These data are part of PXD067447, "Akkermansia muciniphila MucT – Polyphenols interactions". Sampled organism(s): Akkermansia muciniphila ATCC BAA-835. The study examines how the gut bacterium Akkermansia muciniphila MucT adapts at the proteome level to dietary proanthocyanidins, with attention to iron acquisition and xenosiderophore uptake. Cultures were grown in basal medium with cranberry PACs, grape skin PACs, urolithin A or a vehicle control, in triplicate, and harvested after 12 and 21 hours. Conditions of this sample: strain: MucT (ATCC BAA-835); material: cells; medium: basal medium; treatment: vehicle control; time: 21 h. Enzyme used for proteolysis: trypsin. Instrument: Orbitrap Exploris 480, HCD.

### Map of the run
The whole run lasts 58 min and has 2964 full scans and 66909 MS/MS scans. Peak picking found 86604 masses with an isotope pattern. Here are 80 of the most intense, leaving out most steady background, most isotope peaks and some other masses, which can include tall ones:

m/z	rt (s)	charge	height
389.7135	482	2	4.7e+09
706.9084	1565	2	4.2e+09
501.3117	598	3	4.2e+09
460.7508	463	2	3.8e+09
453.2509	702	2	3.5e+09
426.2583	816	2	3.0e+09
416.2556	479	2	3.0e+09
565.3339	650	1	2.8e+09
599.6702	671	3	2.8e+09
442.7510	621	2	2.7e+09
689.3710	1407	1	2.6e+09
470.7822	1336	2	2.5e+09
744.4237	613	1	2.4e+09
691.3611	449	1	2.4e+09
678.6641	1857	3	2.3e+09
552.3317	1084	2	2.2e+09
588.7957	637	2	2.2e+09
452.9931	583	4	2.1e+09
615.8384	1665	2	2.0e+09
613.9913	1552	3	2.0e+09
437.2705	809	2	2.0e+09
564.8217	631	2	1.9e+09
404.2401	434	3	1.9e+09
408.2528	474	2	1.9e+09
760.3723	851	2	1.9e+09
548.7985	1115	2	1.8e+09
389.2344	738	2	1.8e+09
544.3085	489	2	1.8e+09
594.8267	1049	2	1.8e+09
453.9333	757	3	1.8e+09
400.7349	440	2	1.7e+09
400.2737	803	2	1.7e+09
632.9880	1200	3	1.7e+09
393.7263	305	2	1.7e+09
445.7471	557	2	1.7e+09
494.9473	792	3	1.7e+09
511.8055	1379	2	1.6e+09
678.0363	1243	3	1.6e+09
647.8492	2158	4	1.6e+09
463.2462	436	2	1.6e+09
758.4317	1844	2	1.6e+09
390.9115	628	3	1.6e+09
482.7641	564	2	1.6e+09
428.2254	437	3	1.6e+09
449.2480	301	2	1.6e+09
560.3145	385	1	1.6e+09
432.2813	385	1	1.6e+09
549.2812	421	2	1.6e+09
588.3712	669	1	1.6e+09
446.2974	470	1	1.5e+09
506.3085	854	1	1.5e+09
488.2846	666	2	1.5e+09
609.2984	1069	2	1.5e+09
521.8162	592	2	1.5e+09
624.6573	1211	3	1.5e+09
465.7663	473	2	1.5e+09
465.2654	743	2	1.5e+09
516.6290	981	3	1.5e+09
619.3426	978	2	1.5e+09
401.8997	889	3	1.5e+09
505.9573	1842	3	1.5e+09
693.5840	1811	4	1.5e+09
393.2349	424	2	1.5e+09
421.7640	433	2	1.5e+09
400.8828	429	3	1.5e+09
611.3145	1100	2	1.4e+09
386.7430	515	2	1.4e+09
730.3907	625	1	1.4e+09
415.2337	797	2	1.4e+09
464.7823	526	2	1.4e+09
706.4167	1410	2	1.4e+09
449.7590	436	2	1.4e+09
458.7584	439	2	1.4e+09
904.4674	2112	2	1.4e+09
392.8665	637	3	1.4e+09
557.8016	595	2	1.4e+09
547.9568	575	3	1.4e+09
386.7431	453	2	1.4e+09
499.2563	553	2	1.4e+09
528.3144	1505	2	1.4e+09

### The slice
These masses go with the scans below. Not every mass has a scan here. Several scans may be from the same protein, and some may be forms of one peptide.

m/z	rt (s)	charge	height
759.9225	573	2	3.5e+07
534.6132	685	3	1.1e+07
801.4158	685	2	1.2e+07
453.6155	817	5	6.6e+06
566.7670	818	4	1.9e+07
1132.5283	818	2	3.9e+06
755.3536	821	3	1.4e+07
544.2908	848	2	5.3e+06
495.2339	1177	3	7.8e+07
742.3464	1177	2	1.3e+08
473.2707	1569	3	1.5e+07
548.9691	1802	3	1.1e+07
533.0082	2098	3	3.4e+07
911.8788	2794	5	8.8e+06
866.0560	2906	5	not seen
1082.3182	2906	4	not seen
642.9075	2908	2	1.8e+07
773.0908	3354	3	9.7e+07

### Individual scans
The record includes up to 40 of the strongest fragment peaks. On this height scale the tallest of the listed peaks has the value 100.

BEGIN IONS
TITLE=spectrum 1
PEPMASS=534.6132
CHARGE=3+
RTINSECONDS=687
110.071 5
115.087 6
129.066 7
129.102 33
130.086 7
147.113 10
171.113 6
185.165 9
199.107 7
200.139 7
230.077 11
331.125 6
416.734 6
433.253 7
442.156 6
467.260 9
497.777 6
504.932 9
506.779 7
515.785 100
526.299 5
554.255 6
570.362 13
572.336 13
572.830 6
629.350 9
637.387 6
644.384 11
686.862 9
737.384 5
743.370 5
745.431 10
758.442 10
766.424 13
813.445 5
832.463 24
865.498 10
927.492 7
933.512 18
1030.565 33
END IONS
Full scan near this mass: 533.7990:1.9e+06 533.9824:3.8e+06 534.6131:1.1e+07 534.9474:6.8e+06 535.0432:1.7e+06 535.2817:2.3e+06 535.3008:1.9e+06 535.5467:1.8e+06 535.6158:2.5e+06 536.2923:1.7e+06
Possible identities: {"AGTDNLPTSTGVRGQK": "99%"}
Peak labels: y10 2+ (515.785); y10 (1030.565); y1-H2O (129.102); y8 (832.463); y9 (933.512); y6 (644.384); int DN (230.077); y7 (745.431); y1 (147.113); y13 2+ (686.862); y9 2+ (467.260); y12 2+ (629.350); b2 (129.066); y1-NH3 (130.086); int PT (199.107); y10-H2O 2+ (506.779); int PT-CO (171.113); b5-NH3 (442.156); b6-H2O (554.255); y8 2+ (416.734); int TDN (331.125); y14 2+ (737.384)

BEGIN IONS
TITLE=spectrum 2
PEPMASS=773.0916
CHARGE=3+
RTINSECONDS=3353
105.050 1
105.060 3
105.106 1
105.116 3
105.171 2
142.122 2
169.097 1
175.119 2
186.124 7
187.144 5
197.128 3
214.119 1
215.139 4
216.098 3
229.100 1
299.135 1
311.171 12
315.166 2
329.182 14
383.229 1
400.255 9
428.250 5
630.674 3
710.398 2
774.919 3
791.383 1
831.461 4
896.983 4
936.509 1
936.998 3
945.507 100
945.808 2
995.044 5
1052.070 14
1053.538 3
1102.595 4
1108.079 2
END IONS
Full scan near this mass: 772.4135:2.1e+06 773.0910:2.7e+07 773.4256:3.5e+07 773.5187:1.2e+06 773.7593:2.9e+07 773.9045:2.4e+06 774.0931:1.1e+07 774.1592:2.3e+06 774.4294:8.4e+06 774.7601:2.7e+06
Possible identities: {"ITVNNERFLKRMLTWPNGK": "35%", "ITNVNERFLKRMLTWPNGK": "25%"}
The order of two neighbouring residues is in doubt.
Peak labels, assuming the first: y15 2+ (945.507); y17 2+ (1052.070); a4 (400.255); y2-H2O (186.124); b4 (428.250); a2 (187.144); b2 (215.139); y15-NH3 2+ (936.998); b2-H2O (197.128); int TVN (315.166); int VN (214.119); y15-H2O 2+ (936.509)

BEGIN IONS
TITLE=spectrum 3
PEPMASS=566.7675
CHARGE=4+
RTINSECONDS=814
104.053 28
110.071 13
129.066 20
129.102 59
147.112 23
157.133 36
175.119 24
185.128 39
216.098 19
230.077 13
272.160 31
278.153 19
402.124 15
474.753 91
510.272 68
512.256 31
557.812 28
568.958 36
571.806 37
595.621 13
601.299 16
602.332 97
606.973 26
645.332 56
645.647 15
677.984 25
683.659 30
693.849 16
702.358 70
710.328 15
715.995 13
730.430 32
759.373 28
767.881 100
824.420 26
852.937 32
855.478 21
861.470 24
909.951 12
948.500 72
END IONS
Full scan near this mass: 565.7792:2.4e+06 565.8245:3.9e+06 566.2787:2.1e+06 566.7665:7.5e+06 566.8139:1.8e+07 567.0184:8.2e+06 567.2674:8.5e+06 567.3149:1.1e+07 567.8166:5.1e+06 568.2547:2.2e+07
Possible identities: {"TNDDNGLMNFSKKESDRHR": "99%"}
Peak labels: y12 2+ (767.881); y11 2+ (702.358); y10 2+ (645.332); y9 2+ (571.806); y14 3+ (568.958); y14 2+ (852.937); y12 3+ (512.256); y17 3+ (683.659); Imm-M (104.053); y12-NH3 2+ (759.373); y13 2+ (824.420); y15 3+ (606.973); y1 (175.119); b2 (216.098); y11-NH3 2+ (693.849); int DDNG (402.124); int ND (230.077); Imm-H (110.071); y15 2+ (909.951)
Probably co-isolated: LASMKPVQMK (2+), giving y1 (147.112); b2 (185.128); b3 (272.160); y2 (278.153); y5 (602.332); y6 (730.430); b8 (855.478); y7 (861.470); y8 (948.500)

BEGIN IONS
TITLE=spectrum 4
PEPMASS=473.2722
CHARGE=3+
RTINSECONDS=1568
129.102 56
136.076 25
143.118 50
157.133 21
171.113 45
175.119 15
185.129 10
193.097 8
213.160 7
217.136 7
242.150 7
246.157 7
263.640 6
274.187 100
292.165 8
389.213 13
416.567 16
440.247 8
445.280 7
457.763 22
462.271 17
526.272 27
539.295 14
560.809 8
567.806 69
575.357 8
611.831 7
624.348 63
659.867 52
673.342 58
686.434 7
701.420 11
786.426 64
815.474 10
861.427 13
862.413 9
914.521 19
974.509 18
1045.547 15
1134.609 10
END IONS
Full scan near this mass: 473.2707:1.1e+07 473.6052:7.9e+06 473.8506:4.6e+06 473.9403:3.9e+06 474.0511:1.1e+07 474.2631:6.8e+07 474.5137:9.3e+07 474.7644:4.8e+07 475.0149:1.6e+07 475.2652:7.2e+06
Possible identities: {"VALGYKLFHDVR": "99%"}
Peak labels: y2 (274.187); y9 2+ (567.806); y6 (786.426); y10 2+ (624.348); y5 (673.342); y11 2+ (659.867); a2 (143.118); b2 (171.113); y4 (526.272); Imm-Y (136.076); y7 2+ (457.763); int AL-CO (157.133); y7 (914.521); int LGYK (462.271); y10 3+ (416.567); y1 (175.119); y8 2+ (539.295); y3 (389.213); int AL (185.129); y9 (1134.609); int YK (292.165); y11 3+ (440.247); int ALG (242.150); y4 2+ (263.640)

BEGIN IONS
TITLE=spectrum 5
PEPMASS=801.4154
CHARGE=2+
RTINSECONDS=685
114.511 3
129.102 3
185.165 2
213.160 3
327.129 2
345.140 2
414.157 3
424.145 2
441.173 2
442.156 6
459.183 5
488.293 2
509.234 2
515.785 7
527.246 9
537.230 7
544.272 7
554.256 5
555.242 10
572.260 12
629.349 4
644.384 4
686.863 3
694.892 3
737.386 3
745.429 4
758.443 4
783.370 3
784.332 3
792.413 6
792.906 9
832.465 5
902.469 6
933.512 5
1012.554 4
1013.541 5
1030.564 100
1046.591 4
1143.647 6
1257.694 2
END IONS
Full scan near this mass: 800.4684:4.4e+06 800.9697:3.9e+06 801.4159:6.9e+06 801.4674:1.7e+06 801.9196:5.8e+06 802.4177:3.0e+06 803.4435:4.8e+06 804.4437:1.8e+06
Same neutral mass as scan 1, at another charge and at about the same time. The peaks in common include scan 1's y7, y8, y9, y10, y10 2+, y12 2+, y13 2+ and y14 2+.
Possible identities: {"AGTDNLPTSTGVRGQK": "99%"}
Peak labels: y10 (1030.564); b6-NH3 (555.242); precursor-NH3 2+ (792.906); y10 2+ (515.785); b5-NH3 (442.156); precursor-H2O 2+ (792.413); y11 (1143.647); b5 (459.183); y10-NH3 (1013.541); b6-H2O (554.256); y9 (933.512); y8 (832.465); y12 2+ (629.349); y6 (644.384); y10-H2O (1012.554); y7 (745.429); y1-H2O (129.102); y13 2+ (686.863); y14 2+ (737.386); b4 (345.140); y12 (1257.694); b5-H2O (441.173); b4-H2O (327.129); y4 (488.293)

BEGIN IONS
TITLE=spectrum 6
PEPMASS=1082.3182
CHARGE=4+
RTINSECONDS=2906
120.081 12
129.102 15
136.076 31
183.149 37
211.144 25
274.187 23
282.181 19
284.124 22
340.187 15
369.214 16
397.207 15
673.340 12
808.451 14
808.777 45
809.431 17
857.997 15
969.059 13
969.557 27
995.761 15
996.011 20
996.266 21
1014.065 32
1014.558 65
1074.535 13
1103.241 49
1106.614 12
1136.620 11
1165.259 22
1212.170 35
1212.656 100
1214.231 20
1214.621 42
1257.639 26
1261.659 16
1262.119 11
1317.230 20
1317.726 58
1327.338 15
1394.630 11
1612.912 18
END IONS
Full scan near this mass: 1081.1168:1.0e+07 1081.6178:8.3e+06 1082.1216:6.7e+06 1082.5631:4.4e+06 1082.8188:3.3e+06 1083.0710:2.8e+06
Possible identities: {"IFGDMVGEEYALSPLAPIPDALPTDPAKVALGYKLFHDVR": "60%"}
Peak labels: y18 2+ isotope (1014.558); y24 2+ isotope (1317.726); y22 2+ (1212.170); y18 2+ (1014.065); Imm-Y (136.076); y2 (274.187); y24 2+ (1317.230); y22 3+ (808.451); y5 (673.340); Imm-F (120.081); b13-H2O (1394.630)

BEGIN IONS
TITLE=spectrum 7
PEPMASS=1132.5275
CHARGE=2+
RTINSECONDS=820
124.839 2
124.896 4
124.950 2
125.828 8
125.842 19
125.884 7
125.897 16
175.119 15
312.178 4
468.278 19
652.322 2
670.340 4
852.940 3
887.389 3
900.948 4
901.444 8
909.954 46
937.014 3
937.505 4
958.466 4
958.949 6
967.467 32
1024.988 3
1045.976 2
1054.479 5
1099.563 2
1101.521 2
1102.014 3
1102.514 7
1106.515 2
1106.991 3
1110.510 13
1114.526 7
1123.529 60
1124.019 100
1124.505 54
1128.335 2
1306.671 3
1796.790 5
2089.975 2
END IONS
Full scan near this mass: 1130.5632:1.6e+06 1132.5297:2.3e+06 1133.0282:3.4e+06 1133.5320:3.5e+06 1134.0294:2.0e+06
Same neutral mass as scan 3, in a different charge state and at about the same time. Recurring here: scan 3's y1, y14 2+ and y15 2+.
Possible identities: {"TNDDNGLMNFSKKESDRHR": "90%"}
Peak labels: precursor-NH3 2+ (1124.019); precursor-H2O 2+ (1123.529); y15 2+ (909.954); y16 2+ (967.467); y3 (468.278); y1 (175.119); y15-NH3 2+ (901.444); y16-NH3 2+ (958.949); b16 (1796.790); y2 (312.178); y5 (670.340); y16-H2O 2+ (958.466); y15-H2O 2+ (900.948); y14 2+ (852.940); y17 2+ (1024.988); b18 (2089.975); y5-H2O (652.322)

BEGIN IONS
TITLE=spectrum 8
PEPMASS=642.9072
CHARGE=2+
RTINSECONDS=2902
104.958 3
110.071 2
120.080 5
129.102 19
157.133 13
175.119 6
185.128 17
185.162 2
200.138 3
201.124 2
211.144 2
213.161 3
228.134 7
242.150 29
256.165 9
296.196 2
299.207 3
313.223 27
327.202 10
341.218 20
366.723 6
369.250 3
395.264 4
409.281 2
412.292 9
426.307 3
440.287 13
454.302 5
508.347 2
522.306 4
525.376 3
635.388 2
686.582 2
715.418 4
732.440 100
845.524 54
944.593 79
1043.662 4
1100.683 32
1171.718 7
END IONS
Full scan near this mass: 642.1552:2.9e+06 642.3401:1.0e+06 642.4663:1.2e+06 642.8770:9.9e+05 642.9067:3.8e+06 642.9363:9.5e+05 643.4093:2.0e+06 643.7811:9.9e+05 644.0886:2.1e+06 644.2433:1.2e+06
Possible identities: {"LAGVVLPLFSLR": "99%"}
Peak labels: y6 (732.440); y8 (944.593); y7 (845.524); y10 (1100.683); b3 (242.150); a4 (313.223); b4 (341.218); b2 (185.128); a2 (157.133); b5 (440.287); int AGVV (327.202); int GVV (256.165); a5 (412.292); y11 (1171.718); int AGV (228.134); y6 2+ (366.723); y1 (175.119); Imm-F (120.080); y4 (522.306); y9 (1043.662); y6-NH3 (715.418); int GVVL (369.250); int VL (213.161); int VVLP (409.281); int LP (211.144); y5 (635.388); int SL (201.124)

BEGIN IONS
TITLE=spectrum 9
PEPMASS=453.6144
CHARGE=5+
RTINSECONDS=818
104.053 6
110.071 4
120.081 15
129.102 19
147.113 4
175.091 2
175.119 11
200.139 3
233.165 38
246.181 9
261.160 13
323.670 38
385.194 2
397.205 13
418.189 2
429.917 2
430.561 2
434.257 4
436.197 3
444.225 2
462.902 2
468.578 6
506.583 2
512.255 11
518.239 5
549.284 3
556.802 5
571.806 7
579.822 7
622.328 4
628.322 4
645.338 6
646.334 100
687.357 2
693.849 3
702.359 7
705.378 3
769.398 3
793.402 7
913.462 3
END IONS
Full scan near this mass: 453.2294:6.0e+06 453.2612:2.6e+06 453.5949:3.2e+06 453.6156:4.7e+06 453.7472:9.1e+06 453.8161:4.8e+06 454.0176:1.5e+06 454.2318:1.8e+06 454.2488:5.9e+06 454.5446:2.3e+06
The same neutral mass as scan 3, at another charge and at about the same time. The peaks in common include scan 3's y1, y9 2+, y10 2+, y11 2+ and y12 3+.
Possible identities: {"TNDDNGLMNFSKKESDRHR": "90%"}
Peak labels: Imm-F (120.081); y1 (175.119); y12 3+ (512.255); y11 2+ (702.359); y9 2+ (571.806); y10 2+ (645.338); Imm-M (104.053); y11 3+ (468.578); Imm-H (110.071); y11-NH3 2+ (693.849); y10 3+ (430.561)

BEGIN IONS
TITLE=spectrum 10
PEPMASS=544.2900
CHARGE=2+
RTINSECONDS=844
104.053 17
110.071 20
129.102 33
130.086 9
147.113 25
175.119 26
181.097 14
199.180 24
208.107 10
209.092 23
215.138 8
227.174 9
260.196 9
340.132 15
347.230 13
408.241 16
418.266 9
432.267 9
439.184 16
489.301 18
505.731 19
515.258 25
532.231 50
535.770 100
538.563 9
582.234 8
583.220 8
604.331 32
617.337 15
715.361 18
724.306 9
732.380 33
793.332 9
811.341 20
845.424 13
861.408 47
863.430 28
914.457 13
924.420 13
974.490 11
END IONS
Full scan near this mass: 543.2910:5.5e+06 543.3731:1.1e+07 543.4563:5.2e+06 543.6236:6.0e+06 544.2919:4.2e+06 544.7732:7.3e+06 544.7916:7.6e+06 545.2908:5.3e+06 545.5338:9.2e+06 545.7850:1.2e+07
Possible identities: {"ILEDNAASVR": "90%"}
Peak labels: y8 (861.408); y1 (175.119); a2 (199.180); y6 (617.337); y9 (974.490); b2 (227.174)

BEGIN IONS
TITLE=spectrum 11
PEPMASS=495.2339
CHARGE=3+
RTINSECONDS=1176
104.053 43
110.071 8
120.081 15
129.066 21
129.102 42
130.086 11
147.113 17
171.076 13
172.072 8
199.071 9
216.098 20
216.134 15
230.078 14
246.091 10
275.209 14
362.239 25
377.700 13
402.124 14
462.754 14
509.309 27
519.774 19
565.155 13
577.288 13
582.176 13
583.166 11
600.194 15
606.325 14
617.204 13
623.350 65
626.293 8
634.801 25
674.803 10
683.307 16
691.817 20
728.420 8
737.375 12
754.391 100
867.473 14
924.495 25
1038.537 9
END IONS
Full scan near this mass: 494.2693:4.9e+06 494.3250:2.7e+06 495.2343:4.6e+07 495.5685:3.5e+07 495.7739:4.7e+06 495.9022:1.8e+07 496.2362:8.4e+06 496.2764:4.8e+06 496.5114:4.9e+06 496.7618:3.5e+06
Compared with scan 7, this peptide measures about 780.36 Da lighter. Moved by the same mass, divided by the ion's charge: scan 7's y14 2+ to 462.754 (y8 2+ here), y15 2+ to 519.774 (y9 2+ here), y16 2+ to 577.288 (y10 2+ here), y17 2+ to 634.801 (y11 2+ here).
Possible identities: {"TNDDNGLMNFSKK": "99%"}
Peak labels: y6 (754.391); y5 (623.350); Imm-M (104.053); y1-H2O (129.102); y4 (509.309); y3 (362.239); y8 (924.495); y11 2+ (634.801); y12 2+ (691.817); b2 (216.098); y9 2+ (519.774); y1 (147.113); y12-NH3 2+ (683.307); int SK (216.134); Imm-F (120.081); b6-NH3 (600.194); int ND (230.078); y7 (867.473); y5-NH3 (606.325); y8 2+ (462.754); int DDNG (402.124); y2 (275.209); y10 2+ (577.288); y6 2+ (377.700); y1-NH3 (130.086); int MN (246.091); y9 (1038.537); b2-NH3 (199.071); y11-NH3 2+ (626.293); int NG (172.072)

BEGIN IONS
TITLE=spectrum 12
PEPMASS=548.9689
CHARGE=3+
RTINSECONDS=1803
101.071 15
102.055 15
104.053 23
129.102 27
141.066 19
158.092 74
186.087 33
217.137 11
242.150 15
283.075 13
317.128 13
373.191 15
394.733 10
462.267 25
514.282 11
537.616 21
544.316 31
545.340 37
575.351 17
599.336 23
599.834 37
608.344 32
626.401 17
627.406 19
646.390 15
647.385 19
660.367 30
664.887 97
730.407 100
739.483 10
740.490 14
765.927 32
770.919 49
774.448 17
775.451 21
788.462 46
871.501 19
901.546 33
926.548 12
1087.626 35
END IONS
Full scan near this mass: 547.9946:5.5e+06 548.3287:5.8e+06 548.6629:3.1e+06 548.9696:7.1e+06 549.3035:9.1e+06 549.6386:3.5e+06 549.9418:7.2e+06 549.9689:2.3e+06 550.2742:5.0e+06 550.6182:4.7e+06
Possible identities: {"NAMLQWIKDERLK": "99%"}
Peak labels: y11 2+ (730.407); y10 2+ (664.887); a2 (158.092); y6 (788.462); y9-NH3 2+ (599.834); y4 (545.340); y8 (1087.626); y7 (901.546); b2 (186.087); y9 2+ (608.344); y12 2+ (765.927); y8 2+ (544.316); y5 (660.367); y1-H2O (129.102); Imm-M (104.053); y9-H2O 2+ (599.336); int LQ (242.150); Imm-Q (101.071); Imm-E (102.055); int MLQ (373.191); b3 (317.128); y6 2+ (394.733)
Probably co-isolated: RVLLGSLEGAAITSVR (3+), giving y4 (462.267); y5 (575.351); b6 (626.401); y6 (646.390); b7 (739.483); y8 (774.448)

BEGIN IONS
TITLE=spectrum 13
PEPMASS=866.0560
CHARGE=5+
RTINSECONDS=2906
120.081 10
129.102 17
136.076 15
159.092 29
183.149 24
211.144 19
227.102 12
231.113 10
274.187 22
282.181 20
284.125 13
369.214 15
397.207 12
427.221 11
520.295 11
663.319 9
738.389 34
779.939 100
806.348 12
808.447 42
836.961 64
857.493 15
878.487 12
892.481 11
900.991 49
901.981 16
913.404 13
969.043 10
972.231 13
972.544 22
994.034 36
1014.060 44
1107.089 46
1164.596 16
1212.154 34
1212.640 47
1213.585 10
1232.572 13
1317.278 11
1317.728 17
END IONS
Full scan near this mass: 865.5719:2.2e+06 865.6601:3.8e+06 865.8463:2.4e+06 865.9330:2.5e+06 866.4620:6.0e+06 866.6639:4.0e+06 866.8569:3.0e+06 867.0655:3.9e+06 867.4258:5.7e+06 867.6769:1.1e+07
Possible identities: {"IFGDMVGEEYALSPLAPIPDALPTDPAKVALGYKLFHDVR": "60%"}
Peak labels: y18 2+ (1014.060); y22 3+ (808.447); y22 2+ (1212.154); y2 (274.187); int PLA (282.181); Imm-Y (136.076); y15 2+ (857.493); int ALSP (369.214); int PDA (284.125); y24 3+ (878.487); int IPDA (397.207); int LPTD (427.221); Imm-F (120.081); b6 (663.319)

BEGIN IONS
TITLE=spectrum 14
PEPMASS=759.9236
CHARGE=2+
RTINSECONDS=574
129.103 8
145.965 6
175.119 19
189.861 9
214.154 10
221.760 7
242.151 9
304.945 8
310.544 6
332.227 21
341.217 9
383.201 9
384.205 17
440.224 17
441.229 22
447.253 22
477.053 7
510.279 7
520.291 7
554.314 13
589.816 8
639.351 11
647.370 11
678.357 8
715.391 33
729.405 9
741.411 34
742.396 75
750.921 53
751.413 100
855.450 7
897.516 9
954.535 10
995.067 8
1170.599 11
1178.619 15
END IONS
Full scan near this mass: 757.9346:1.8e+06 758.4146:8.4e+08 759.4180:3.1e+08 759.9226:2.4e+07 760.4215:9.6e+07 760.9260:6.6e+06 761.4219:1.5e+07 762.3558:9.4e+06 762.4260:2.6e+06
Possible identities: unknown

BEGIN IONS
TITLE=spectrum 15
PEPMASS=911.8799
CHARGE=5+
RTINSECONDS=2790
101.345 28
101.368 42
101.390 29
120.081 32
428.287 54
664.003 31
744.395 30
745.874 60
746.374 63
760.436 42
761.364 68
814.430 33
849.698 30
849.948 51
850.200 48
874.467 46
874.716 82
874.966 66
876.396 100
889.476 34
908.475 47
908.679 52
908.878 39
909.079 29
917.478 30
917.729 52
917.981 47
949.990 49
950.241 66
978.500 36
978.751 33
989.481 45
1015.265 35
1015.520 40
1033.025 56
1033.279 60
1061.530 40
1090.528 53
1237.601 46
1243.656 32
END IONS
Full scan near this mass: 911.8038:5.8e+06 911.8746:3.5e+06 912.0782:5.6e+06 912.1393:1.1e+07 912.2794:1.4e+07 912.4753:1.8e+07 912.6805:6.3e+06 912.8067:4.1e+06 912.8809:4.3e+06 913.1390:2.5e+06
Possible identities: no peptide assigned

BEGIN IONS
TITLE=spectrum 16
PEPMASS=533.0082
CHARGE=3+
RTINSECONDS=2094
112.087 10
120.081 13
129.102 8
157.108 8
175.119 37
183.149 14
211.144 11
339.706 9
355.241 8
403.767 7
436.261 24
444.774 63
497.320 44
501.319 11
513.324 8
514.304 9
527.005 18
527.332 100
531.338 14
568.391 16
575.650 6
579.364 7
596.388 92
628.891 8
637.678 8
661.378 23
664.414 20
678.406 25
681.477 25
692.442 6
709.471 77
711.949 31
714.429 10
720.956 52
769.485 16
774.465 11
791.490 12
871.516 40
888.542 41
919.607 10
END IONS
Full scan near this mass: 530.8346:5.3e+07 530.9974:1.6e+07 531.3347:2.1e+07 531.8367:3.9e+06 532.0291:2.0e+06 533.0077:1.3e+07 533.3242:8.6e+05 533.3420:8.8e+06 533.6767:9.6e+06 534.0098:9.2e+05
Possible identities: {"RLAGVVLPLFSLRR": "99%"}
Peak labels: precursor-NH3 3+ (527.332); b6 (596.388); b7 (709.471); y7 2+ (444.774); y13 2+ (720.956); b5 (497.320); y7 (888.542); y7-NH3 (871.516); y1 (175.119); b13 2+ (711.949); a7 (681.477); y5 (678.406); y7-NH3 2+ (436.261); y5-NH3 (661.378); y12 2+ (664.414); precursor-H2O 3+ (527.005); a6 (568.391); int LP-CO (183.149); y4 (531.338); Imm-F (120.081); y6 (791.490); y8 2+ (501.319); int LP (211.144); y6-NH3 (774.465); Imm-R-NH3 (112.087); int PLFSLR (714.429); b9 (919.607); y5 2+ (339.706); y4-NH3 (514.304); y1-H2O (157.108); y4-H2O (513.324); y11 2+ (628.891); b7 2+ (355.241); b8 2+ (403.767); b6-NH3 (579.364); b7-NH3 (692.442)

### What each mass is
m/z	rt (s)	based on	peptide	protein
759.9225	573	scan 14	unlabelled	-
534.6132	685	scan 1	AGTDNLPTSTGVRGQK	Cytochrome-c peroxidase (B2UR32)
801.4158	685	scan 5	AGTDNLPTSTGVRGQK	Cytochrome-c peroxidase (B2UR32)
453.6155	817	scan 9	TNDDNGLMNFSKKESDRHR	Cytochrome-c peroxidase (B2UR32)
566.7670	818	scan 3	TNDDNGLMNFSKKESDRHR	Cytochrome-c peroxidase (B2UR32)
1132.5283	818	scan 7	TNDDNGLMNFSKKESDRHR	Cytochrome-c peroxidase (B2UR32)
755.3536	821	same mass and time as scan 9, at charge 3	TNDDNGLMNFSKKESDRHR	Cytochrome-c peroxidase (B2UR32)
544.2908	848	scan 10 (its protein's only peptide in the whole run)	ILEDNAASVR	GCN5-related N-acetyltransferase (B2UNW8) (rests on one peptide)
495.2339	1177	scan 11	TNDDNGLMNFSKK	Cytochrome-c peroxidase (B2UR32)
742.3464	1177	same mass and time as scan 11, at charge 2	TNDDNGLMNFSKK	Cytochrome-c peroxidase (B2UR32)
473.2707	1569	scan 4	VALGYKLFHDVR	Cytochrome-c peroxidase (B2UR32)
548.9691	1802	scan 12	NAMLQWIKDERLK	Cytochrome-c peroxidase (B2UR32)
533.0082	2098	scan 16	RLAGVVLPLFSLRR	4-alpha-glucanotransferase (B2ULZ7)
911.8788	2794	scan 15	unlabelled	-
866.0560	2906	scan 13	IFGDMVGEEYALSPLAPIPDALPTDPAKVALGYKLFHDVR (uncertain)	Cytochrome-c peroxidase (B2UR32), if the peptide is right
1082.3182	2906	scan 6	IFGDMVGEEYALSPLAPIPDALPTDPAKVALGYKLFHDVR (uncertain)	Cytochrome-c peroxidase (B2UR32), if the peptide is right
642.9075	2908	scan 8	LAGVVLPLFSLR	4-alpha-glucanotransferase (B2ULZ7)
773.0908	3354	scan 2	ITVNNERFLKRMLTWPNGK (only a guess)	a variant or close relative of 4-alpha-glucanotransferase (B2ULZ7), if the peptide is right

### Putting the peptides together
- Scans 1, 3, 4, 5, 7, 9, 11 and 12: 5 peptides of Cytochrome-c peroxidase (Amuc_1091, B2UR32). These scans cover residues 130-142, 171-182, 200-215 and 368-386 of its 459 residues. Scans 6 and 13 may belong here too.
- Scans 8 and 16: 2 peptides of 4-alpha-glucanotransferase (Amuc_1621, B2ULZ7). These scans cover residues 9-22 of its 623 residues. Scan 2 may belong here too.